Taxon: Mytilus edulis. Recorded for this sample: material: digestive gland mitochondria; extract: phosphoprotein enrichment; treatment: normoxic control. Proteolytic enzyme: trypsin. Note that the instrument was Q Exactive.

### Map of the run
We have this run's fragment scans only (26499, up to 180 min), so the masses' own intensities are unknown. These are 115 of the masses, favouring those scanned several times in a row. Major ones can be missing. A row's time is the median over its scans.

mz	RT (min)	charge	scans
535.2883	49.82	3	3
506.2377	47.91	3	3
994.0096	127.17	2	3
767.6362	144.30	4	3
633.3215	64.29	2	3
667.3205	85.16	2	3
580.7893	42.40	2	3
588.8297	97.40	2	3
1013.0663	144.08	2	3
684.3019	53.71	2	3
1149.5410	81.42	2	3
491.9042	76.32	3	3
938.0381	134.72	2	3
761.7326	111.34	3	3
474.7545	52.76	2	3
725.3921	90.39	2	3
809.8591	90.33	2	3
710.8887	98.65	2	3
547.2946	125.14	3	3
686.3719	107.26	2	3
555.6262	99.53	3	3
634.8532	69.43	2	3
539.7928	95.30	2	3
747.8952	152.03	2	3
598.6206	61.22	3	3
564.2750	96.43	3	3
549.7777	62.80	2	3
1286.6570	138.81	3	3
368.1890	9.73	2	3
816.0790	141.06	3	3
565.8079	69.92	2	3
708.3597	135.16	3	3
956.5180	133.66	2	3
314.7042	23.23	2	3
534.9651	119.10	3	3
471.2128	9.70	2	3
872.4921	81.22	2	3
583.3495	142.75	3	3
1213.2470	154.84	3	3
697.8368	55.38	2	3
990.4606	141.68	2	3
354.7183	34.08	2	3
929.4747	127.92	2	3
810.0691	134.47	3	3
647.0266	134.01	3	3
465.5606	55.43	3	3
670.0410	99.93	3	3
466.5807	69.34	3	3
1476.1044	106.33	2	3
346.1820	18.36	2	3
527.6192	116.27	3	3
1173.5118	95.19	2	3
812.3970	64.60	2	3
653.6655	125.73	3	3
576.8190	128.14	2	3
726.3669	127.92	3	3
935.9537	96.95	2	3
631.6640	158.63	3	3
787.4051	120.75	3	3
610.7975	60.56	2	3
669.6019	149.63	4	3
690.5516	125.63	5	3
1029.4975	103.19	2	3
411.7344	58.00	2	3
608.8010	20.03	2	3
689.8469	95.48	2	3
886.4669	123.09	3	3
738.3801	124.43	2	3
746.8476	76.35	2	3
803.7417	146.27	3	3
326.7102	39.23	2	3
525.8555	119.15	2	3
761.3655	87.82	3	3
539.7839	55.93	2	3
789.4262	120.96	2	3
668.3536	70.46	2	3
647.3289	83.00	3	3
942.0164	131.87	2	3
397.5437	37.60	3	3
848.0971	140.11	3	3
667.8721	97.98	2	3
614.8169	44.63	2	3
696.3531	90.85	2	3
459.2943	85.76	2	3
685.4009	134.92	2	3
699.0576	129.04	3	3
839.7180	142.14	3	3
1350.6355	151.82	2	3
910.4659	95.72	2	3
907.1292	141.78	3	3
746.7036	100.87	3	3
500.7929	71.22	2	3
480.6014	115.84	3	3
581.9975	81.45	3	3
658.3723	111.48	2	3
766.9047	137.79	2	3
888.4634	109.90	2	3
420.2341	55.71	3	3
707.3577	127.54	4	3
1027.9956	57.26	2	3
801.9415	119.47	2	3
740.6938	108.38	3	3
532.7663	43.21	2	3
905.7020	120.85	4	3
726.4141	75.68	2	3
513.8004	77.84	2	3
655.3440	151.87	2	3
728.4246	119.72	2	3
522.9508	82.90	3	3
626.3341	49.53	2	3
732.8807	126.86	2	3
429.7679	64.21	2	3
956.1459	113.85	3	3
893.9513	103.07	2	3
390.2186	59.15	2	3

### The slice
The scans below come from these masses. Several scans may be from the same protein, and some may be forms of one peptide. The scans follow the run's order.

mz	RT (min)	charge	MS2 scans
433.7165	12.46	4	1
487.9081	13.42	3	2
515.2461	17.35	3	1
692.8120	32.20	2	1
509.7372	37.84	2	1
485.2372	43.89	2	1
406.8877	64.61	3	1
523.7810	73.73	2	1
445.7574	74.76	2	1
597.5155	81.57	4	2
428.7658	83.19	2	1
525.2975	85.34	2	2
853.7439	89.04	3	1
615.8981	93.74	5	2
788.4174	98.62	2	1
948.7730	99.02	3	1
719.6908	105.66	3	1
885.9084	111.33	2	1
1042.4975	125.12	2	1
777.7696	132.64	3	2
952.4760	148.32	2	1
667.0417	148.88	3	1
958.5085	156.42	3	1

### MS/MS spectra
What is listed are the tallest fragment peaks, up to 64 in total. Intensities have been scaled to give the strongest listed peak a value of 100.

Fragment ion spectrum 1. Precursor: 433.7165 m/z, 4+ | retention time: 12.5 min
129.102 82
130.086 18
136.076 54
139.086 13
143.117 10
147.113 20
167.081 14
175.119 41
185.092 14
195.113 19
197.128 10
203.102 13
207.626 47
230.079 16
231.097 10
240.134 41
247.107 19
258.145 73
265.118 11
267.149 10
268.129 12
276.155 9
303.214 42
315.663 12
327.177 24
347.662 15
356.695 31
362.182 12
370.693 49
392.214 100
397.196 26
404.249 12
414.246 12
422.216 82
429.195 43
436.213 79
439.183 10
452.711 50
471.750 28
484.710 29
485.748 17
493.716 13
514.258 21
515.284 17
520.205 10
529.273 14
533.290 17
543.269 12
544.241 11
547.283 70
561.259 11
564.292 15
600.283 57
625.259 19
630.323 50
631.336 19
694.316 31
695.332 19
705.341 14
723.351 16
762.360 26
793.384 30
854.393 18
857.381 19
Likeliest peptide: NRRPESMVGGDEKEK 99%
Peak annotations:
129.102 82 y1-H2O
130.086 18 y1-NH3
136.076 54 ?
139.086 13 ?
143.117 10 ?
147.113 20 y1
167.081 14 ?
175.119 41 ?
185.092 14 ?
195.113 19 ?
197.128 10 ?
203.102 13 ?
207.626 47 ?
230.079 16 ?
231.097 10 ?
240.134 41 ?
247.107 19 ?
258.145 73 y2-H2O
265.118 11 ?
267.149 10 y4++
268.129 12 ?
276.155 9 y2
303.214 42 ?
315.663 12 ?
327.177 24 b5++
347.662 15 ?
356.695 31 ?
362.182 12 b10+++
370.693 49 b6++
392.214 100 ?
397.196 26 ?
404.249 12 y3
414.246 12 ?
422.216 82 y8-H2O++
429.195 43 ?
436.213 79 b7++
439.183 10 ?
452.711 50 ?
471.750 28 ?
484.710 29 ?
485.748 17 b8++
493.716 13 ?
514.258 21 b9++
515.284 17 y4-H2O
520.205 10 ?
529.273 14 ?
533.290 17 y4
543.269 12 ?
544.241 11 int PESMV
547.283 70 ?
561.259 11 ?
564.292 15 ?
600.283 57 b11++
625.259 19 ?
630.323 50 ?
631.336 19 ?
694.316 31 ?
695.332 19 ?
705.341 14 y6
723.351 16 b6-NH3
762.360 26 y7
793.384 30 ?
854.393 18 b7-NH3
857.381 19 ?

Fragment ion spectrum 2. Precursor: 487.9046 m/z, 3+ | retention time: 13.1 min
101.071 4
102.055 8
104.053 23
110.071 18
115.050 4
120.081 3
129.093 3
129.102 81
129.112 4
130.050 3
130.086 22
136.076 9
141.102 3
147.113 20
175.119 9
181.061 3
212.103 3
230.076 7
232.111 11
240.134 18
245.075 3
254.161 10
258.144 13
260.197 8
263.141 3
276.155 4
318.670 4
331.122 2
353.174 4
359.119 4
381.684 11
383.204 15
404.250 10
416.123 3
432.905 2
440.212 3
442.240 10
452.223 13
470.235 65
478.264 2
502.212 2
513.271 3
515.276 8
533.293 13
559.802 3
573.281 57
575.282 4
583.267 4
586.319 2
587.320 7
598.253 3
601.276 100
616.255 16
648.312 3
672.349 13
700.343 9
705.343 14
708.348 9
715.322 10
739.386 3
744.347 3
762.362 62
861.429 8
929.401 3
Against scan 1, the neutral mass is about 270.14 Da lighter. The peaks in common include that scan's y1, y2, y3, y4, y6 and y7.
Likeliest peptide: RPESMVGGDEKEK 99%
Peak annotations:
101.071 4 ?
102.055 8 imm. E
104.053 23 imm. M
110.071 18 ?
115.050 4 int GG
120.081 3 ?
129.093 3 ?
129.102 81 y1-H2O
129.112 4 a1
130.050 3 ?
130.086 22 y1-NH3
136.076 9 ?
141.102 3 ?
147.113 20 y1
175.119 9 ?
181.061 3 ?
212.103 3 ?
230.076 7 int GGD
232.111 11 ?
240.134 18 ?
245.075 3 int DE
254.161 10 b2
258.144 13 y2-H2O
260.197 8 ?
263.141 3 ?
276.155 4 y2
318.670 4 ?
331.122 2 ?
353.174 4 y6++
359.119 4 int GGDE
381.684 11 y7++
383.204 15 b3
404.250 10 y3
416.123 3 ?
432.905 2 ?
440.212 3 ?
442.240 10 a4
452.223 13 b4-H2O
470.235 65 b4
478.264 2 ?
502.212 2 int DEKE
513.271 3 ?
515.276 8 y4-H2O
533.293 13 y4
559.802 3 ?
573.281 57 a5
575.282 4 ?
583.267 4 b5-H2O
586.319 2 ?
587.320 7 ?
598.253 3 ?
601.276 100 b5
616.255 16 ?
648.312 3 ?
672.349 13 a6
700.343 9 b6
705.343 14 y6
708.348 9 ?
715.322 10 ?
739.386 3 ?
744.347 3 y7-H2O
762.362 62 y7
861.429 8 y8
929.401 3 ?

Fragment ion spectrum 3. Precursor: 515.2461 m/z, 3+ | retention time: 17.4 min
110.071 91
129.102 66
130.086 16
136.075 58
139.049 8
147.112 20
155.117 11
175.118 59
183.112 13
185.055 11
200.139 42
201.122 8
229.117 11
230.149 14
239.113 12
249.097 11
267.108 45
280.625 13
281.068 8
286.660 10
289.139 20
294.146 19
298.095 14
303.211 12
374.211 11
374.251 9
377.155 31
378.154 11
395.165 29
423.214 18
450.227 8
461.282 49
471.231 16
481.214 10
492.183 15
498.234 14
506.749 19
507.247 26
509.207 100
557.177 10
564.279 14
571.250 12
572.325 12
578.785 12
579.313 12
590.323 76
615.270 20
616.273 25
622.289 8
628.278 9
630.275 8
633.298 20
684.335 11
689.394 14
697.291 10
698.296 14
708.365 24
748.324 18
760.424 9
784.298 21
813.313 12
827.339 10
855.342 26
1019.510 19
Likeliest peptide: NIC(+57.02)HGSDAVESAKR 99%
Peak annotations:
110.071 91 imm. H
129.102 66 ?
130.086 16 ?
136.075 58 ?
139.049 8 ?
147.112 20 ?
155.117 11 ?
175.118 59 y1
183.112 13 ?
185.055 11 ?
200.139 42 a2
201.122 8 ?
229.117 11 ?
230.149 14 ?
239.113 12 ?
249.097 11 ?
267.108 45 ?
280.625 13 ?
281.068 8 ?
286.660 10 y5-H2O++
289.139 20 ?
294.146 19 ?
298.095 14 ?
303.211 12 y2
374.211 11 ?
374.251 9 y3
377.155 31 ?
378.154 11 ?
395.165 29 ?
423.214 18 ?
450.227 8 ?
461.282 49 y4
471.231 16 ?
481.214 10 ?
492.183 15 ?
498.234 14 ?
506.749 19 ?
507.247 26 ?
509.207 100 ?
557.177 10 ?
564.279 14 ?
571.250 12 ?
572.325 12 ?
578.785 12 y11++
579.313 12 ?
590.323 76 y5
615.270 20 ?
616.273 25 ?
622.289 8 ?
628.278 9 ?
630.275 8 ?
633.298 20 ?
684.335 11 ?
689.394 14 y6
697.291 10 ?
698.296 14 ?
708.365 24 ?
748.324 18 ?
760.424 9 y7
784.298 21 b7
813.313 12 ?
827.339 10 a8
855.342 26 b8
1019.510 19 y10

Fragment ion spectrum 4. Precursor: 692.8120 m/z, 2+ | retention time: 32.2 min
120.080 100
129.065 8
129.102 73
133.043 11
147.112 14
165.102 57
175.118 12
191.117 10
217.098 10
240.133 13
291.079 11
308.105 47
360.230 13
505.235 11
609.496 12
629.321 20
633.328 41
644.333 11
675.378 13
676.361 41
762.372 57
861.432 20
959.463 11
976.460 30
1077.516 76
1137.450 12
Likeliest peptide: FC(+57.02)TDVESGEGRK 99%
Peak annotations:
120.080 100 imm. F
129.065 8 ?
129.102 73 y1-H2O
133.043 11 imm. C(cam)
147.112 14 y1
165.102 57 ?
175.118 12 ?
191.117 10 ?
217.098 10 ?
240.133 13 ?
291.079 11 ?
308.105 47 b2
360.230 13 y3
505.235 11 ?
609.496 12 ?
629.321 20 ?
633.328 41 y6
644.333 11 ?
675.378 13 ?
676.361 41 ?
762.372 57 y7
861.432 20 y8
959.463 11 ?
976.460 30 y9
1077.516 76 y10
1137.450 12 ?

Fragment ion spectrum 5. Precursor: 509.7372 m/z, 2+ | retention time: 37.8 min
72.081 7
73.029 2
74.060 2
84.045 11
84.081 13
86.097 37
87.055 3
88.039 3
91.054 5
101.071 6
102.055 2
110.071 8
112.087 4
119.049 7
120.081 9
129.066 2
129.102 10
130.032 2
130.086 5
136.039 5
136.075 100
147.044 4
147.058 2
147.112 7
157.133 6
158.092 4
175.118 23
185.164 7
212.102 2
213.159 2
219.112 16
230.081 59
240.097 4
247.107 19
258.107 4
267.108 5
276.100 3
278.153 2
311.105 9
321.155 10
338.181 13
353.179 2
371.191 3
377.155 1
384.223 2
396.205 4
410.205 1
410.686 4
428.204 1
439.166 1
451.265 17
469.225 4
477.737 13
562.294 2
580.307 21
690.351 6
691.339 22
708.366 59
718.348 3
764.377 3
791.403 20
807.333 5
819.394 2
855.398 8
Likeliest peptide: YM(+15.99)QEIYR 99%
Peak annotations:
72.081 7 ?
73.029 2 ?
74.060 2 ?
84.045 11 imm. E-H2O
84.081 13 ?
86.097 37 imm. L/I
87.055 3 ?
88.039 3 ?
91.054 5 ?
101.071 6 imm. Q
102.055 2 imm. E
110.071 8 ?
112.087 4 imm. R-NH3
119.049 7 ?
120.081 9 ?
129.066 2 ?
129.102 10 ?
130.032 2 ?
130.086 5 ?
136.039 5 ?
136.075 100 imm. Y
147.044 4 ?
147.058 2 ?
147.112 7 ?
157.133 6 ?
158.092 4 y1-NH3
175.118 23 y1
185.164 7 ?
212.102 2 ?
213.159 2 ?
219.112 16 ?
230.081 59 ?
240.097 4 int QE-H2O
247.107 19 b2-CH4SO
258.107 4 int QE
267.108 5 ?
276.100 3 int M(+15.99)Q
278.153 2 ?
311.105 9 b2
321.155 10 y2-NH3
338.181 13 y2
353.179 2 int QEI-H2O
371.191 3 int QEI
377.155 1 ?
384.223 2 ?
396.205 4 y6-CH4SO++
410.205 1 ?
410.686 4 ?
428.204 1 y6++
439.166 1 b3
451.265 17 y3
469.225 4 ?
477.737 13 p-CH4SO++
562.294 2 y4-H2O
580.307 21 y4
690.351 6 y5-H2O
691.339 22 y5-NH3
708.366 59 y5
718.348 3 ?
764.377 3 ?
791.403 20 y6-CH4SO
807.333 5 ?
819.394 2 ?
855.398 8 y6

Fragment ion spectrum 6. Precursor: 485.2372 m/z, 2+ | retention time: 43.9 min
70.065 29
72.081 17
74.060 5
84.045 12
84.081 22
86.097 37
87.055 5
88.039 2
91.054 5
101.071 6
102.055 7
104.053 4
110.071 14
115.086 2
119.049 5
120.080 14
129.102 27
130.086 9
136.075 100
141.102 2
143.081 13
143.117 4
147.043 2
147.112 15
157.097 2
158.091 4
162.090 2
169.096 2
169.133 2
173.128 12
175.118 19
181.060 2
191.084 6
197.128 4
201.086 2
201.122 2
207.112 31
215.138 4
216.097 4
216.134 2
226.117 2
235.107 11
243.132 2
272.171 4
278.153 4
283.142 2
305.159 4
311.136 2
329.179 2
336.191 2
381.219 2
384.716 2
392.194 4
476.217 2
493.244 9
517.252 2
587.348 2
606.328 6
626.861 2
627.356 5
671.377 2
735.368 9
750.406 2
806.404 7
Likeliest peptide: YAEITNMK 99%
Peak annotations:
70.065 29 ?
72.081 17 ?
74.060 5 imm. T
84.045 12 imm. E-H2O
84.081 22 imm. K-NH3
86.097 37 imm. L/I
87.055 5 imm. N
88.039 2 ?
91.054 5 ?
101.071 6 ?
102.055 7 imm. E
104.053 4 imm. M
110.071 14 ?
115.086 2 ?
119.049 5 ?
120.080 14 ?
129.102 27 y1-H2O
130.086 9 y1-NH3
136.075 100 imm. Y
141.102 2 ?
143.081 13 ?
143.117 4 ?
147.043 2 ?
147.112 15 y1
157.097 2 ?
158.091 4 ?
162.090 2 ?
169.096 2 ?
169.133 2 ?
173.128 12 ?
175.118 19 ?
181.060 2 ?
191.084 6 ?
197.128 4 int IT-H2O
201.086 2 int AE
201.122 2 ?
207.112 31 a2
215.138 4 int IT
216.097 4 int TN
216.134 2 ?
226.117 2 ?
235.107 11 b2
243.132 2 int EI
272.171 4 ?
278.153 4 y2
283.142 2 ?
305.159 4 ?
311.136 2 ?
329.179 2 int ITN
336.191 2 ?
381.219 2 ?
384.716 2 ?
392.194 4 y3
476.217 2 y4-NH3
493.244 9 y4
517.252 2 ?
587.348 2 ?
606.328 6 y5
626.861 2 ?
627.356 5 ?
671.377 2 ?
735.368 9 y6
750.406 2 ?
806.404 7 y7

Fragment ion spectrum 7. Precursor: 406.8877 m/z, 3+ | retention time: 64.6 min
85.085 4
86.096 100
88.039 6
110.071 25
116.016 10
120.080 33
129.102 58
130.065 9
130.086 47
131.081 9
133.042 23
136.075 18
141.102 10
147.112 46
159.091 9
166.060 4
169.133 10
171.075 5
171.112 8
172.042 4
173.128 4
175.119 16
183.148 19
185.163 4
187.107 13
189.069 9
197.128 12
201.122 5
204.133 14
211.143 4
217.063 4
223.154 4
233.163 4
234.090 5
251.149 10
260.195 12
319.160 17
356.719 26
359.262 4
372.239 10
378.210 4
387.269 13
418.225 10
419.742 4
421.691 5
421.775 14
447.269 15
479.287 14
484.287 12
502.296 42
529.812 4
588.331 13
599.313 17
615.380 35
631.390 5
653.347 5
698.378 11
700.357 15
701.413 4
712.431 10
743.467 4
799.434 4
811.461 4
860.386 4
Likeliest peptide: C(+57.02)TDVIRDVIK 99%
Peak annotations:
85.085 4 ?
86.096 100 imm. L/I
88.039 6 imm. D
110.071 25 ?
116.016 10 ?
120.080 33 ?
129.102 58 y1-H2O
130.065 9 ?
130.086 47 y1-NH3
131.081 9 ?
133.042 23 a1
136.075 18 ?
141.102 10 ?
147.112 46 y1
159.091 9 ?
166.060 4 ?
169.133 10 ?
171.075 5 ?
171.112 8 ?
172.042 4 ?
173.128 4 ?
175.119 16 ?
183.148 19 ?
185.163 4 ?
187.107 13 ?
189.069 9 ?
197.128 12 ?
201.122 5 ?
204.133 14 ?
211.143 4 ?
217.063 4 ?
223.154 4 ?
233.163 4 ?
234.090 5 a2
251.149 10 ?
260.195 12 y2
319.160 17 ?
356.719 26 ?
359.262 4 y3
372.239 10 y6++
378.210 4 ?
387.269 13 ?
418.225 10 ?
419.742 4 ?
421.691 5 b7-H2O++
421.775 14 y7++
447.269 15 ?
479.287 14 y8++
484.287 12 int DVIR
502.296 42 ?
529.812 4 y9++
588.331 13 ?
599.313 17 ?
615.380 35 ?
631.390 5 ?
653.347 5 ?
698.378 11 ?
700.357 15 ?
701.413 4 ?
712.431 10 ?
743.467 4 y6
799.434 4 ?
811.461 4 ?
860.386 4 b7

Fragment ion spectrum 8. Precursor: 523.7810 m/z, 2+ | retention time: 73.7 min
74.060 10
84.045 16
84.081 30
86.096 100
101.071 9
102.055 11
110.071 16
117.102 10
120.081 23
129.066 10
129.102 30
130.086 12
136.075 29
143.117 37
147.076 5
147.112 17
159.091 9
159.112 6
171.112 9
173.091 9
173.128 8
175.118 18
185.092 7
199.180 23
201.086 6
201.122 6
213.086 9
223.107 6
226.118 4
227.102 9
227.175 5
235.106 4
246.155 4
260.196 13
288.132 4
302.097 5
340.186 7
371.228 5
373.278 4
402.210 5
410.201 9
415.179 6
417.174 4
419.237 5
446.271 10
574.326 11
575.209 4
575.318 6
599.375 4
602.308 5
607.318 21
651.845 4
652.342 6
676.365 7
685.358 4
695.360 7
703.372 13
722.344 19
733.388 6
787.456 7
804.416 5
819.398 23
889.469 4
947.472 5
Likeliest peptide: AEIDMVQIK 60%
Peak annotations:
74.060 10 ?
84.045 16 imm. E-H2O
84.081 30 imm. K-NH3
86.096 100 imm. L/I
101.071 9 imm. Q
102.055 11 imm. E
110.071 16 ?
117.102 10 ?
120.081 23 ?
129.066 10 ?
129.102 30 y1-H2O
130.086 12 y1-NH3
136.075 29 ?
143.117 37 ?
147.076 5 ?
147.112 17 y1
159.091 9 ?
159.112 6 ?
171.112 9 ?
173.091 9 a2
173.128 8 ?
175.118 18 ?
185.092 7 ?
199.180 23 ?
201.086 6 b2
201.122 6 ?
213.086 9 ?
223.107 6 ?
226.118 4 ?
227.102 9 ?
227.175 5 ?
235.106 4 ?
246.155 4 ?
260.196 13 y2
288.132 4 ?
302.097 5 ?
340.186 7 ?
371.228 5 y3-NH3
373.278 4 ?
402.210 5 ?
410.201 9 ?
415.179 6 ?
417.174 4 ?
419.237 5 ?
446.271 10 ?
574.326 11 ?
575.209 4 ?
575.318 6 ?
599.375 4 ?
602.308 5 ?
607.318 21 ?
651.845 4 ?
652.342 6 ?
676.365 7 ?
685.358 4 ?
695.360 7 ?
703.372 13 ?
722.344 19 ?
733.388 6 y6
787.456 7 ?
804.416 5 ?
819.398 23 ?
889.469 4 ?
947.472 5 ?

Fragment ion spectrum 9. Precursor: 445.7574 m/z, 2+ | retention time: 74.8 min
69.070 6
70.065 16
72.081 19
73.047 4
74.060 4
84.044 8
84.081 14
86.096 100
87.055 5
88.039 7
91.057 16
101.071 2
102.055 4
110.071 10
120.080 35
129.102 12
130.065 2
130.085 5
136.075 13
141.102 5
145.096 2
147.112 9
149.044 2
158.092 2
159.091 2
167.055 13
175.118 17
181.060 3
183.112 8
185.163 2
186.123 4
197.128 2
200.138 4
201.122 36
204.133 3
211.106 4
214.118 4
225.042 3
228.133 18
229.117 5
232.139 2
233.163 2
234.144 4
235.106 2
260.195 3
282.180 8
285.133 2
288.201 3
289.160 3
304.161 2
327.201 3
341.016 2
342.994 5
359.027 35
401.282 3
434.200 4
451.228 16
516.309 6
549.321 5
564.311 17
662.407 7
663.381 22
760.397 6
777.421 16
Likeliest peptide: INVLFER 99%
Peak annotations:
69.070 6 ?
70.065 16 ?
72.081 19 imm. V
73.047 4 ?
74.060 4 ?
84.044 8 imm. E-H2O
84.081 14 ?
86.096 100 imm. L/I
87.055 5 imm. N
88.039 7 ?
91.057 16 ?
101.071 2 ?
102.055 4 imm. E
110.071 10 ?
120.080 35 imm. F
129.102 12 ?
130.065 2 ?
130.085 5 ?
136.075 13 ?
141.102 5 ?
145.096 2 ?
147.112 9 ?
149.044 2 ?
158.092 2 y1-NH3
159.091 2 ?
167.055 13 ?
175.118 17 y1
181.060 3 ?
183.112 8 ?
185.163 2 ?
186.123 4 int NV-CO
197.128 2 ?
200.138 4 a2
201.122 36 ?
204.133 3 ?
211.106 4 b2-NH3
214.118 4 int NV
225.042 3 ?
228.133 18 b2
229.117 5 ?
232.139 2 ?
233.163 2 ?
234.144 4 ?
235.106 2 ?
260.195 3 ?
282.180 8 ?
285.133 2 ?
288.201 3 ?
289.160 3 ?
304.161 2 y2
327.201 3 b3
341.016 2 ?
342.994 5 ?
359.027 35 ?
401.282 3 ?
434.200 4 y3-NH3
451.228 16 y3
516.309 6 ?
549.321 5 ?
564.311 17 y4
662.407 7 ?
663.381 22 y5
760.397 6 y6-NH3
777.421 16 y6

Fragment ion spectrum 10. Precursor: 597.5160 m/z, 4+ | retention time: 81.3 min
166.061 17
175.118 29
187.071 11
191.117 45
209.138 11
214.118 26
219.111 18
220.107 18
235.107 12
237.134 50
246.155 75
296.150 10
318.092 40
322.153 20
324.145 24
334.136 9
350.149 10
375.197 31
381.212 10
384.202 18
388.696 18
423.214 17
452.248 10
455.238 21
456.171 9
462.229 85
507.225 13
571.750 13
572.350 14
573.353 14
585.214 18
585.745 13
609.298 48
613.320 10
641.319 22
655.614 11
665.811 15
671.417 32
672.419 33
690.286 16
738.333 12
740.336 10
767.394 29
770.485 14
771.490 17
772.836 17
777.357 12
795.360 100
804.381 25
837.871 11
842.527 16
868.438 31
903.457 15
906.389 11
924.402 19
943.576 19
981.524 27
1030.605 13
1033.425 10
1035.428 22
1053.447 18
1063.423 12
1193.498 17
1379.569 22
Likeliest peptide: none found

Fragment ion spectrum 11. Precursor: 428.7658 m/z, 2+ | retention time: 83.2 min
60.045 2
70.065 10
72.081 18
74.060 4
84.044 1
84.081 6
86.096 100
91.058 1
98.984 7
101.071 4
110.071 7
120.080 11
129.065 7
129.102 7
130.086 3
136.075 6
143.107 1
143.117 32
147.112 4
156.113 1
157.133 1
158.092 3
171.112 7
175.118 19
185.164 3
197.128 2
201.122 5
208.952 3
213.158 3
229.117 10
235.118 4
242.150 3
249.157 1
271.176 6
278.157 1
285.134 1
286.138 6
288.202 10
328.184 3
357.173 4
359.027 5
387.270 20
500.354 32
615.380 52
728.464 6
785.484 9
Likeliest peptide: AGLDLVIR 99%
Peak annotations:
60.045 2 ?
70.065 10 ?
72.081 18 imm. V
74.060 4 ?
84.044 1 ?
84.081 6 ?
86.096 100 imm. L/I
91.058 1 ?
98.984 7 ?
101.071 4 a2
110.071 7 ?
120.080 11 ?
129.065 7 b2
129.102 7 ?
130.086 3 ?
136.075 6 ?
143.107 1 ?
143.117 32 int GL-CO
147.112 4 ?
156.113 1 ?
157.133 1 ?
158.092 3 y1-NH3
171.112 7 int GL
175.118 19 y1
185.164 3 int LV-CO
197.128 2 ?
201.122 5 int LD-CO
208.952 3 ?
213.158 3 int LV
229.117 10 int LD
235.118 4 ?
242.150 3 b3
249.157 1 ?
271.176 6 y2-NH3
278.157 1 ?
285.134 1 ?
286.138 6 int GLD
288.202 10 y2
328.184 3 int DLV
357.173 4 b4
359.027 5 ?
387.270 20 y3
500.354 32 y4
615.380 52 y5
728.464 6 y6
785.484 9 y7

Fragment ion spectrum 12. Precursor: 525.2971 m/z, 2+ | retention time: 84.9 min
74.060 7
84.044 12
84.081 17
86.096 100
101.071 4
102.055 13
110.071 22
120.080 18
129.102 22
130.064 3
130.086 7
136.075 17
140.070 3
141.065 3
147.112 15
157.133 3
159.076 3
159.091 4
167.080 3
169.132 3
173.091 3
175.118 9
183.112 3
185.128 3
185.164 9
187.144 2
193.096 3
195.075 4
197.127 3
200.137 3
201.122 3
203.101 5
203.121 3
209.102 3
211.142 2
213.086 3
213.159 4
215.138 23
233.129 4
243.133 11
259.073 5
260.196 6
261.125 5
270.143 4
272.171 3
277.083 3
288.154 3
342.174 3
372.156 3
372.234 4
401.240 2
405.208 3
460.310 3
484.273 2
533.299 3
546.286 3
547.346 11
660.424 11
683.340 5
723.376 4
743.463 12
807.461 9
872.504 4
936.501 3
Likeliest peptide: ELM(+15.99)IPRFK 30%
Peak annotations:
74.060 7 ?
84.044 12 imm. E-H2O
84.081 17 imm. K-NH3
86.096 100 imm. L/I
101.071 4 ?
102.055 13 a1
110.071 22 ?
120.080 18 imm. F
129.102 22 y1-H2O
130.064 3 ?
130.086 7 y1-NH3
136.075 17 ?
140.070 3 ?
141.065 3 ?
147.112 15 y1
157.133 3 ?
159.076 3 ?
159.091 4 ?
167.080 3 ?
169.132 3 ?
173.091 3 ?
175.118 9 ?
183.112 3 ?
185.128 3 ?
185.164 9 ?
187.144 2 ?
193.096 3 ?
195.075 4 ?
197.127 3 ?
200.137 3 ?
201.122 3 ?
203.101 5 ?
203.121 3 ?
209.102 3 ?
211.142 2 ?
213.086 3 ?
213.159 4 ?
215.138 23 a2
233.129 4 ?
243.133 11 b2
259.073 5 ?
260.196 6 ?
261.125 5 ?
270.143 4 ?
272.171 3 ?
277.083 3 ?
288.154 3 ?
342.174 3 ?
372.156 3 b3-H2O
372.234 4 ?
401.240 2 ?
405.208 3 ?
460.310 3 ?
484.273 2 ?
533.299 3 ?
546.286 3 ?
547.346 11 y4
660.424 11 y5
683.340 5 ?
723.376 4 ?
743.463 12 y6-CH4SO
807.461 9 y6
872.504 4 ?
936.501 3 ?

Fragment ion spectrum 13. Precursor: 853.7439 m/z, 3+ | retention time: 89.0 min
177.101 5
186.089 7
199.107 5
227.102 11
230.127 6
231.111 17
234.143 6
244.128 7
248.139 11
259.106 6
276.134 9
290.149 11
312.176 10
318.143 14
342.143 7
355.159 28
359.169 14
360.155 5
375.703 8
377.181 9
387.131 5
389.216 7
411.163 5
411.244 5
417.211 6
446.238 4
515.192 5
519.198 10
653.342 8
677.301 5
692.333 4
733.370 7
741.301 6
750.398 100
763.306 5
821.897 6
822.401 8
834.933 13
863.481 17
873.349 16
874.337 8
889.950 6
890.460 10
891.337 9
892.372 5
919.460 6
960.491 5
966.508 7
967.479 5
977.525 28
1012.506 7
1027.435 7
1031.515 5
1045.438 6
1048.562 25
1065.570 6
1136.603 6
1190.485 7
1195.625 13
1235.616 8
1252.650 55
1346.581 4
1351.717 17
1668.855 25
Likeliest peptide: QFTC(+57.02)PEQPGYVGFANLPNQVHR 99%
Peak annotations:
177.101 5 ?
186.089 7 ?
199.107 5 int PE-CO
227.102 11 int PE
230.127 6 ?
231.111 17 ?
234.143 6 ?
244.128 7 ?
248.139 11 a2
259.106 6 b2-NH3
276.134 9 b2
290.149 11 ?
312.176 10 y2
318.143 14 int PGY
342.143 7 ?
355.159 28 int PEQ
359.169 14 b3-H2O
360.155 5 b3-NH3
375.703 8 y6++
377.181 9 b3
387.131 5 int C(+57.02)PE
389.216 7 ?
411.163 5 ?
411.244 5 y3
417.211 6 int PGYV
446.238 4 int FANL
515.192 5 int C(+57.02)PEQ
519.198 10 b4-H2O
653.342 8 y5
677.301 5 ?
692.333 4 ?
733.370 7 y6-NH3
741.301 6 ?
750.398 100 y6
763.306 5 b6
821.897 6 ?
822.401 8 ?
834.933 13 y15++
863.481 17 y7
873.349 16 b7-H2O
874.337 8 b7-NH3
889.950 6 ?
890.460 10 ?
891.337 9 ?
892.372 5 ?
919.460 6 ?
960.491 5 y8-NH3
966.508 7 ?
967.479 5 ?
977.525 28 y8
1012.506 7 ?
1027.435 7 b9-H2O
1031.515 5 ?
1045.438 6 b9
1048.562 25 y9
1065.570 6 ?
1136.603 6 ?
1190.485 7 b10-H2O
1195.625 13 y10
1235.616 8 y11-NH3
1252.650 55 y11
1346.581 4 b12-H2O
1351.717 17 y12
1668.855 25 y15

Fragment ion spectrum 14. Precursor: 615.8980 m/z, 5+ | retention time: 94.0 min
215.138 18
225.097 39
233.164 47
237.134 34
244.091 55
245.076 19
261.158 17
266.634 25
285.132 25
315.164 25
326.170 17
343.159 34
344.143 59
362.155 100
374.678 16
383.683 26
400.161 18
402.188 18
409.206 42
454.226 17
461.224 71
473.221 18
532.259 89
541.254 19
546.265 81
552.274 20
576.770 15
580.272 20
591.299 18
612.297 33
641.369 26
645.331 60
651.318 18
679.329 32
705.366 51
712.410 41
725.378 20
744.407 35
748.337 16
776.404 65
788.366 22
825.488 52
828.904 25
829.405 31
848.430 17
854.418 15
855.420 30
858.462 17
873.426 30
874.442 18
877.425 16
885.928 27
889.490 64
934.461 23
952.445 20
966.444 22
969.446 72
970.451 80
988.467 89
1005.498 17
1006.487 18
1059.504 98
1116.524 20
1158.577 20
Likeliest peptide: SHHVAFSAELTHPIENM(+15.99)VADEVVHFDK 99%
Peak annotations:
215.138 18 int LT
225.097 39 b2
233.164 47 ?
237.134 34 int HV
244.091 55 int EN
245.076 19 int DE
261.158 17 ?
266.634 25 b5++
285.132 25 int HF
315.164 25 ?
326.170 17 ?
343.159 34 ?
344.143 59 b3-H2O
362.155 100 b3
374.678 16 b7-H2O++
383.683 26 b7++
400.161 18 int HFD
402.188 18 ?
409.206 42 y3
454.226 17 int PIEN
461.224 71 b4
473.221 18 ?
532.259 89 b5
541.254 19 ?
546.265 81 y4
552.274 20 ?
576.770 15 ?
580.272 20 ?
591.299 18 ?
612.297 33 p-H2O^5
641.369 26 ?
645.331 60 y5
651.318 18 ?
679.329 32 b6
705.366 51 ?
712.410 41 ?
725.378 20 ?
744.407 35 y6
748.337 16 ?
776.404 65 ?
788.366 22 ?
825.488 52 ?
828.904 25 b15++
829.405 31 b15++ isotope
848.430 17 ?
854.418 15 ?
855.420 30 ?
858.462 17 ?
873.426 30 ?
874.442 18 ?
877.425 16 ?
885.928 27 b16++
889.490 64 ?
934.461 23 ?
952.445 20 ?
966.444 22 b9
969.446 72 ?
970.451 80 y8-H2O
988.467 89 y8
1005.498 17 ?
1006.487 18 ?
1059.504 98 y9
1116.524 20 ?
1158.577 20 y10

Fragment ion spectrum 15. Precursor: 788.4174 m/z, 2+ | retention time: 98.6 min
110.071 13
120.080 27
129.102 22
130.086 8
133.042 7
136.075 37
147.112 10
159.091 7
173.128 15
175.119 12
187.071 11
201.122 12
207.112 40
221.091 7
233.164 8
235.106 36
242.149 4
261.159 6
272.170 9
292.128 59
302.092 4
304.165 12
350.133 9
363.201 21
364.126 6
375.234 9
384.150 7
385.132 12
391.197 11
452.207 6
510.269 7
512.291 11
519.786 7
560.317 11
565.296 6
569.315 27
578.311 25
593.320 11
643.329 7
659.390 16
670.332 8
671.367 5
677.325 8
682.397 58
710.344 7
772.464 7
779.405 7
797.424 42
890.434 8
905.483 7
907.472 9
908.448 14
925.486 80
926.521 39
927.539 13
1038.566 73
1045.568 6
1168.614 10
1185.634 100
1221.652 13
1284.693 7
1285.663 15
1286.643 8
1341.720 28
Likeliest peptide: AYGVFLQDLGHSLR 99%
Peak annotations:
110.071 13 imm. H
120.080 27 imm. F
129.102 22 ?
130.086 8 ?
133.042 7 ?
136.075 37 imm. Y
147.112 10 ?
159.091 7 ?
173.128 15 int SL-CO
175.119 12 y1
187.071 11 ?
201.122 12 int SL
207.112 40 a2
221.091 7 int YG
233.164 8 int FL-CO
235.106 36 b2
242.149 4 int LQ
261.159 6 int FL
272.170 9 ?
292.128 59 b3
302.092 4 ?
304.165 12 int GVF
350.133 9 ?
363.201 21 a4
364.126 6 ?
375.234 9 y3
384.150 7 ?
385.132 12 ?
391.197 11 b4
452.207 6 ?
510.269 7 ?
512.291 11 y4
519.786 7 y9++
560.317 11 ?
565.296 6 ?
569.315 27 y5
578.311 25 ?
593.320 11 y10++
643.329 7 ?
659.390 16 ?
670.332 8 ?
671.367 5 y12++
677.325 8 ?
682.397 58 y6
710.344 7 ?
772.464 7 ?
779.405 7 b7
797.424 42 y7
890.434 8 ?
905.483 7 ?
907.472 9 y8-H2O
908.448 14 y8-NH3
925.486 80 y8
926.521 39 ?
927.539 13 ?
1038.566 73 y9
1045.568 6 ?
1168.614 10 y10-NH3
1185.634 100 y10
1221.652 13 ?
1284.693 7 y11
1285.663 15 ?
1286.643 8 ?
1341.720 28 y12

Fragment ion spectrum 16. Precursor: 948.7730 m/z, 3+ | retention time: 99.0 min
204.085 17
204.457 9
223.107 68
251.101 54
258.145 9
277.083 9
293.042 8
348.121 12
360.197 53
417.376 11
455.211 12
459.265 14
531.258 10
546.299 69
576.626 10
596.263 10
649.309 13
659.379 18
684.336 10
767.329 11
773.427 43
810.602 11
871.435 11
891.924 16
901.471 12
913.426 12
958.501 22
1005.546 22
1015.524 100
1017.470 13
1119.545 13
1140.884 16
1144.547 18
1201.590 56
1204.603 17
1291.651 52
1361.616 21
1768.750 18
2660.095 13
Likeliest peptide: SYVEGLADKLDYEC(+57.02)GEGGQNLSVGQR 99%
Peak annotations:
204.085 17 ?
204.457 9 ?
223.107 68 a2
251.101 54 b2
258.145 9 ?
277.083 9 ?
293.042 8 ?
348.121 12 ?
360.197 53 y3
417.376 11 ?
455.211 12 ?
459.265 14 y4
531.258 10 ?
546.299 69 y5
576.626 10 ?
596.263 10 ?
649.309 13 b6
659.379 18 y6
684.336 10 ?
767.329 11 ?
773.427 43 y7
810.602 11 ?
871.435 11 ?
891.924 16 ?
901.471 12 ?
913.426 12 ?
958.501 22 y9
1005.546 22 ?
1015.524 100 y10
1017.470 13 ?
1119.545 13 ?
1140.884 16 ?
1144.547 18 ?
1201.590 56 y12
1204.603 17 ?
1291.651 52 ?
1361.616 21 y13
1768.750 18 y16
2660.095 13 ?

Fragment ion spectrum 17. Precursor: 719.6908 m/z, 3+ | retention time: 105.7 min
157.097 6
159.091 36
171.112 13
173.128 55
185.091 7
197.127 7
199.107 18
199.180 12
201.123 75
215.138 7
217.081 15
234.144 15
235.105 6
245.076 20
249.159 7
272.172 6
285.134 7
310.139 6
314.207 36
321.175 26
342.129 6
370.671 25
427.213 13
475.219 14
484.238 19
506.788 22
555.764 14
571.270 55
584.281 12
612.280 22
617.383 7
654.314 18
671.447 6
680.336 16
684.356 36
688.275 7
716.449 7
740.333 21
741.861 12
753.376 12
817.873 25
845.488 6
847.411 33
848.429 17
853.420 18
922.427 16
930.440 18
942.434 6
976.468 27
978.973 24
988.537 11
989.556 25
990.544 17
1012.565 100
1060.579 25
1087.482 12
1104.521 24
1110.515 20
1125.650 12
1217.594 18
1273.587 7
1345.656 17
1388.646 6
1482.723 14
Likeliest peptide: LSPTEFHQLQEYISYSSK 99%
Peak annotations:
157.097 6 int SP-CO
159.091 36 ?
171.112 13 int PT-CO
173.128 55 a2
185.091 7 int SP
197.127 7 ?
199.107 18 int PT
199.180 12 ?
201.123 75 b2
215.138 7 ?
217.081 15 ?
234.144 15 y2
235.105 6 ?
245.076 20 ?
249.159 7 ?
272.172 6 ?
285.134 7 int FH
310.139 6 ?
314.207 36 ?
321.175 26 y3
342.129 6 ?
370.671 25 ?
427.213 13 ?
475.219 14 int PTEF
484.238 19 y4
506.788 22 ?
555.764 14 ?
571.270 55 y5
584.281 12 ?
612.280 22 ?
617.383 7 ?
654.314 18 ?
671.447 6 ?
680.336 16 ?
684.356 36 y6
688.275 7 ?
716.449 7 ?
740.333 21 int PTEFHQ
741.861 12 y12++
753.376 12 ?
817.873 25 ?
845.488 6 ?
847.411 33 y7
848.429 17 ?
853.420 18 ?
922.427 16 b8-H2O
930.440 18 y15++
942.434 6 ?
976.468 27 y8
978.973 24 y16++
988.537 11 ?
989.556 25 ?
990.544 17 ?
1012.565 100 ?
1060.579 25 ?
1087.482 12 y9-NH3
1104.521 24 y9
1110.515 20 ?
1125.650 12 ?
1217.594 18 y10
1273.587 7 ?
1345.656 17 y11
1388.646 6 ?
1482.723 14 y12

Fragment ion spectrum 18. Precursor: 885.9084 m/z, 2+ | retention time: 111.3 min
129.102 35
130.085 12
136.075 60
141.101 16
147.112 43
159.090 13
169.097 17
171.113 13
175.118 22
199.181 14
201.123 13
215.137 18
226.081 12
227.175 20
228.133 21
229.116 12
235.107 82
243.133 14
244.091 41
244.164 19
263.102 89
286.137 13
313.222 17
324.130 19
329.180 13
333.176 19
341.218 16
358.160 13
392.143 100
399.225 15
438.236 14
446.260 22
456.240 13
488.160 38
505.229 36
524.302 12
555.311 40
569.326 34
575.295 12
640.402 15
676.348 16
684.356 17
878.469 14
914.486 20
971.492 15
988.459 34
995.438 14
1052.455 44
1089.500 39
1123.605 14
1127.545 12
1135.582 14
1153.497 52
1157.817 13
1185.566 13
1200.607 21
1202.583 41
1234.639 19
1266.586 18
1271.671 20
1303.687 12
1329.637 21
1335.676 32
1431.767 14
Likeliest peptide: DFEILTGGDM(+15.99)TEIGEK 99%
Peak annotations:
129.102 35 y1-H2O
130.085 12 y1-NH3
136.075 60 ?
141.101 16 ?
147.112 43 y1
159.090 13 ?
169.097 17 ?
171.113 13 ?
175.118 22 ?
199.181 14 ?
201.123 13 ?
215.137 18 ?
226.081 12 ?
227.175 20 ?
228.133 21 ?
229.116 12 ?
235.107 82 a2
243.133 14 ?
244.091 41 ?
244.164 19 ?
263.102 89 b2
286.137 13 ?
313.222 17 ?
324.130 19 ?
329.180 13 int LTGG
333.176 19 y3
341.218 16 ?
358.160 13 ?
392.143 100 b3
399.225 15 ?
438.236 14 ?
446.260 22 y4
456.240 13 ?
488.160 38 ?
505.229 36 b4
524.302 12 ?
555.311 40 ?
569.326 34 ?
575.295 12 y5
640.402 15 ?
676.348 16 y6
684.356 17 ?
878.469 14 ?
914.486 20 ?
971.492 15 ?
988.459 34 y10-CH4SO
995.438 14 y9
1052.455 44 y10
1089.500 39 y11-CH4SO
1123.605 14 ?
1127.545 12 ?
1135.582 14 ?
1153.497 52 y11
1157.817 13 ?
1185.566 13 ?
1200.607 21 ?
1202.583 41 y12-CH4SO
1234.639 19 ?
1266.586 18 y12
1271.671 20 ?
1303.687 12 ?
1329.637 21 ?
1335.676 32 ?
1431.767 14 ?

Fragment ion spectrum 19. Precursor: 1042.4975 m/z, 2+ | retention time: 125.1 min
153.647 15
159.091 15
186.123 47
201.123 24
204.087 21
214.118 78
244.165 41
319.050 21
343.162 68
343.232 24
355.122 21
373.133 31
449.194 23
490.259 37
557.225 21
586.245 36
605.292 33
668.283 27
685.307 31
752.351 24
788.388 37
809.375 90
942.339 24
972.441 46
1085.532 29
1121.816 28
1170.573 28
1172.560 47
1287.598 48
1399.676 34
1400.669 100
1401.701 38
Likeliest peptide: NVENEVINSLYGFDANSAK 99%
Peak annotations:
153.647 15 ?
159.091 15 ?
186.123 47 a2
201.123 24 y2-NH3
204.087 21 ?
214.118 78 b2
244.165 41 ?
319.050 21 ?
343.162 68 b3
343.232 24 ?
355.122 21 int ENE-H2O
373.133 31 int ENE
449.194 23 ?
490.259 37 y5
557.225 21 ?
586.245 36 b5
605.292 33 y6
668.283 27 b6-NH3
685.307 31 b6
752.351 24 y7
788.388 37 ?
809.375 90 y8
942.339 24 ?
972.441 46 y9
1085.532 29 y10
1121.816 28 ?
1170.573 28 ?
1172.560 47 y11
1287.598 48 ?
1399.676 34 y13
1400.669 100 ?
1401.701 38 ?

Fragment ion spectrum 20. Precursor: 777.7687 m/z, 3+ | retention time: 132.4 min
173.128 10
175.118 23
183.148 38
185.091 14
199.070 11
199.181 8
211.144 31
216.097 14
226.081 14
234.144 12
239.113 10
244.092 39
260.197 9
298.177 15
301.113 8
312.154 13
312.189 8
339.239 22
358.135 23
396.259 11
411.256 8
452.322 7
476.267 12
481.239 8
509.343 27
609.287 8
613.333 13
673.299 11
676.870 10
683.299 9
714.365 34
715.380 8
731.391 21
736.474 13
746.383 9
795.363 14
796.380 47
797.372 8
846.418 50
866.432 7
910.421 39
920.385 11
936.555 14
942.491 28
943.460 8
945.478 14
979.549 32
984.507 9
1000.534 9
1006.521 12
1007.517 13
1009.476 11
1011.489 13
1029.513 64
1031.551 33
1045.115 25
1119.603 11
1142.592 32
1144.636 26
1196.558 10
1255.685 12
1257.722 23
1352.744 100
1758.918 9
Likeliest peptide: NEGGLGPIKIPLLSDITHEISK 99%
Peak annotations:
173.128 10 ?
175.118 23 ?
183.148 38 ?
185.091 14 ?
199.070 11 ?
199.181 8 ?
211.144 31 ?
216.097 14 a2
226.081 14 b2-H2O
234.144 12 y2
239.113 10 ?
244.092 39 b2
260.197 9 ?
298.177 15 ?
301.113 8 b3
312.154 13 ?
312.189 8 ?
339.239 22 int PIK
358.135 23 b4
396.259 11 int GPIK
411.256 8 int PLLS
452.322 7 int PIKI
476.267 12 y4
481.239 8 int ITHE
509.343 27 ?
609.287 8 ?
613.333 13 y5
673.299 11 ?
676.870 10 y12++
683.299 9 ?
714.365 34 y6
715.380 8 ?
731.391 21 ?
736.474 13 ?
746.383 9 ?
795.363 14 ?
796.380 47 ?
797.372 8 ?
846.418 50 ?
866.432 7 ?
910.421 39 ?
920.385 11 ?
936.555 14 ?
942.491 28 y8
943.460 8 ?
945.478 14 ?
979.549 32 b10
984.507 9 b19-NH3++
1000.534 9 ?
1006.521 12 ?
1007.517 13 ?
1009.476 11 ?
1011.489 13 ?
1029.513 64 y9
1031.551 33 ?
1045.115 25 ?
1119.603 11 ?
1142.592 32 y10
1144.636 26 ?
1196.558 10 ?
1255.685 12 y11
1257.722 23 ?
1352.744 100 y12
1758.918 9 ?

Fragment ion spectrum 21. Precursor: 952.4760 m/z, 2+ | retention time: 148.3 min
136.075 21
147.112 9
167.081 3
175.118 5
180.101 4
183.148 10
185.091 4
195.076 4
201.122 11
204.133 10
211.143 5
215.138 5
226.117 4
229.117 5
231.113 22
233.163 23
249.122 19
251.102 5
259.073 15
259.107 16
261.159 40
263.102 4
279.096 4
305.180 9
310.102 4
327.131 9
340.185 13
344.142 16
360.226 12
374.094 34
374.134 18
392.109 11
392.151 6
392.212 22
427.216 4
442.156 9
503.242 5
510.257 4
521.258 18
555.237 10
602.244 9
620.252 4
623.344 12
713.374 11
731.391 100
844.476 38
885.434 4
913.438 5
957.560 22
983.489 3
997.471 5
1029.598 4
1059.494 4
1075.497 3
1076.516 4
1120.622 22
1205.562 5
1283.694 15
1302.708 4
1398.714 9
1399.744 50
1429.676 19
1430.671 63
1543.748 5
Likeliest peptide: EFDLDYYLLPIESTGK as its M+1 isotope 90%
Peak annotations:
136.075 21 imm. Y
147.112 9 y1
167.081 3 ?
175.118 5 ?
180.101 4 ?
183.148 10 int LP-CO
185.091 4 ?
195.076 4 ?
201.122 11 int DL-CO
204.133 10 y2
211.143 5 int LP
215.138 5 ?
226.117 4 ?
229.117 5 int DL
231.113 22 ?
233.163 23 ?
249.122 19 a2
251.102 5 int DY-CO
259.073 15 ?
259.107 16 b2-H2O
261.159 40 ?
263.102 4 int FD
279.096 4 int DY
305.180 9 y3
310.102 4 ?
327.131 9 int YY
340.185 13 int PIE
344.142 16 int DLD
360.226 12 ?
374.094 34 ?
374.134 18 b3-H2O
392.109 11 ?
392.151 6 b3
392.212 22 y4
427.216 4 int PIES
442.156 9 ?
503.242 5 y5-H2O
510.257 4 ?
521.258 18 y5
555.237 10 ?
602.244 9 b5-H2O
620.252 4 b5
623.344 12 ?
713.374 11 y7-H2O
731.391 100 y7
844.476 38 y8
885.434 4 ?
913.438 5 ?
957.560 22 y9
983.489 3 ?
997.471 5 ?
1029.598 4 ?
1059.494 4 ?
1075.497 3 ?
1076.516 4 ?
1120.622 22 y10
1205.562 5 ?
1283.694 15 y11
1302.708 4 ?
1398.714 9 y12
1399.744 50 ?
1429.676 19 ?
1430.671 63 ?
1543.748 5 ?

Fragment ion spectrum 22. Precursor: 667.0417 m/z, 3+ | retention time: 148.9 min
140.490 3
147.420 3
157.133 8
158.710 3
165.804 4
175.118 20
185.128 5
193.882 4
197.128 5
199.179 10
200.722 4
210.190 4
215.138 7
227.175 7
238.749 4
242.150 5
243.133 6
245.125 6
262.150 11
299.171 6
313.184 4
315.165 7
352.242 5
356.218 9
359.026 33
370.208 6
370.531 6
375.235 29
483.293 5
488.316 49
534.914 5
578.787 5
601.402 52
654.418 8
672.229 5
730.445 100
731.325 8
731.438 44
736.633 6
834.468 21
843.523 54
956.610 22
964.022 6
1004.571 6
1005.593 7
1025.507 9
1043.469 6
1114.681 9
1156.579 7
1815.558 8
Likeliest peptide: AIQGLGTDESALIEILLSR 99%
Peak annotations:
140.490 3 ?
147.420 3 ?
157.133 8 a2
158.710 3 ?
165.804 4 ?
175.118 20 y1
185.128 5 b2
193.882 4 ?
197.128 5 ?
199.179 10 int LI-CO
200.722 4 ?
210.190 4 ?
215.138 7 int IE-CO
227.175 7 int LI
238.749 4 ?
242.150 5 int IQ
243.133 6 int IE
245.125 6 y2-NH3
262.150 11 y2
299.171 6 int IQG
313.184 4 b3
315.165 7 ?
352.242 5 ?
356.218 9 int LIE
359.026 33 ?
370.208 6 b4
370.531 6 ?
375.235 29 y3
483.293 5 b5
488.316 49 y4
534.914 5 ?
578.787 5 ?
601.402 52 y5
654.418 8 ?
672.229 5 ?
730.445 100 y6
731.325 8 ?
731.438 44 ?
736.633 6 ?
834.468 21 ?
843.523 54 y7
956.610 22 y8
964.022 6 ?
1004.571 6 ?
1005.593 7 ?
1025.507 9 ?
1043.469 6 ?
1114.681 9 y10
1156.579 7 b12
1815.558 8 ?

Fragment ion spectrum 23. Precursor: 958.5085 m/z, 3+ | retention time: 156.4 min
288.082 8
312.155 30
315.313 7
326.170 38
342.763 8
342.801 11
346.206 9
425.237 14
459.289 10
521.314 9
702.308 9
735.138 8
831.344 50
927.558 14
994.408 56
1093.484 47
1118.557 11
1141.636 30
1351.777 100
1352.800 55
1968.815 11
Likeliest peptide: unassigned

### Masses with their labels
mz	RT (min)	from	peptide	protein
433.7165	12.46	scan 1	NRRPESMVGGDEKEK	SEPT2 (A0A8S3PX86)
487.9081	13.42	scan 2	RPESMVGGDEKEK	SEPT2 (A0A8S3PX86)
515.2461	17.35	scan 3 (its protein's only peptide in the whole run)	NIC(+57.02)HGSDAVESAKR	Nucleoside diphosphate kinase (A0A8S3ULS9) (rests on one peptide)
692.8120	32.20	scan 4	FC(+57.02)TDVESGEGRK	GLG1 (A0A8S3VRG4)
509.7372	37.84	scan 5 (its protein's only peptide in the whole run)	YM(+15.99)QEIYR	SRCR domain-containing protein (A0A8S3UZ69) (rests on one peptide)
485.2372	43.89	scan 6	YAEITNMK	Anoctamin (A0A8S3SME7)
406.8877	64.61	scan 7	C(+57.02)TDVIRDVIK	GLG1 (A0A8S3VRG4)
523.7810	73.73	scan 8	AEIDMVQIK (uncertain)	Annexin (A0A8S3QGC9), if the peptide is right
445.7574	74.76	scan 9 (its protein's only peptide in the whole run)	INVLFER	PIGT (A0A8S3UGY5) (rests on one peptide)
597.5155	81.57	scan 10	not assigned	-
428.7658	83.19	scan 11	AGLDLVIR	ABC-type glutathione-S-conjugate transporter (A0A8S3PYI9)
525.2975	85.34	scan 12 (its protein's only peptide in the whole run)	ELM(+15.99)IPRFK (only a guess)	Tctex1 domain-containing protein 1-A,Tctex1 domain-containing protein 1,Tctex1 domain-containing protein 1-B (A0A8S3Q6K7), if the peptide is right (rests on one peptide)
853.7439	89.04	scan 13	QFTC(+57.02)PEQPGYVGFANLPNQVHR	SEPT2 (A0A8S3PX86)
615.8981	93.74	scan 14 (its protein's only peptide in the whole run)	SHHVAFSAELTHPIENM(+15.99)VADEVVHFDK	Heavy metal-binding protein HIP (A0A8S3R300) (rests on one peptide)
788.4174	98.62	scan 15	AYGVFLQDLGHSLR	Thioredoxin peroxidase (A0A8S3T933)
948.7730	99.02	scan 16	SYVEGLADKLDYEC(+57.02)GEGGQNLSVGQR	ABC-type glutathione-S-conjugate transporter (A0A8S3PYI9)
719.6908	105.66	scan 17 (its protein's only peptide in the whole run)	LSPTEFHQLQEYISYSSK	DgkA (A0A8S3TL32) (rests on one peptide)
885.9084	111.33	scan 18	DFEILTGGDM(+15.99)TEIGEK	ABC-type glutathione-S-conjugate transporter (A0A8S3PYI9)
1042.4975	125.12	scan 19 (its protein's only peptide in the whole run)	NVENEVINSLYGFDANSAK	NAD(P)(+)--arginine ADP-ribosyltransferase (A0A8S3V5N5) (rests on one peptide)
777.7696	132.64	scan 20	NEGGLGPIKIPLLSDITHEISK	Thioredoxin peroxidase (A0A8S3T933)
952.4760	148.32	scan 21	EFDLDYYLLPIESTGK as its M+1 isotope	Uncharacterized protein (A0A8S3TU63)
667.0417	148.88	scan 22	AIQGLGTDESALIEILLSR	Annexin (A0A8S3QGC9)
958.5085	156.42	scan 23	not assigned	-

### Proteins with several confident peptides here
- Scans 1, 2 and 13: 3 peptides of SEPT2 (MEDL_3135, A0A8S3PX86). These scans cover residues 267-288 and 553-567 of its 684 residues.
- Scans 4 and 7: 2 peptides of GLG1 (MEDL_68489, A0A8S3VRG4). These scans cover residues 41-50 and 155-166 of its 256 residues.
- Scans 11, 16 and 18: 3 peptides of ABC-type glutathione-S-conjugate transporter (MEDL_3617, A0A8S3PYI9). These scans cover residues 394-409, 952-959 and 1058-1083 of its 1181 residues.
- Scans 15 and 20: 2 peptides of Thioredoxin peroxidase (MEDL_43228, A0A8S3T933). These scans cover residues 148-183 of its 257 residues.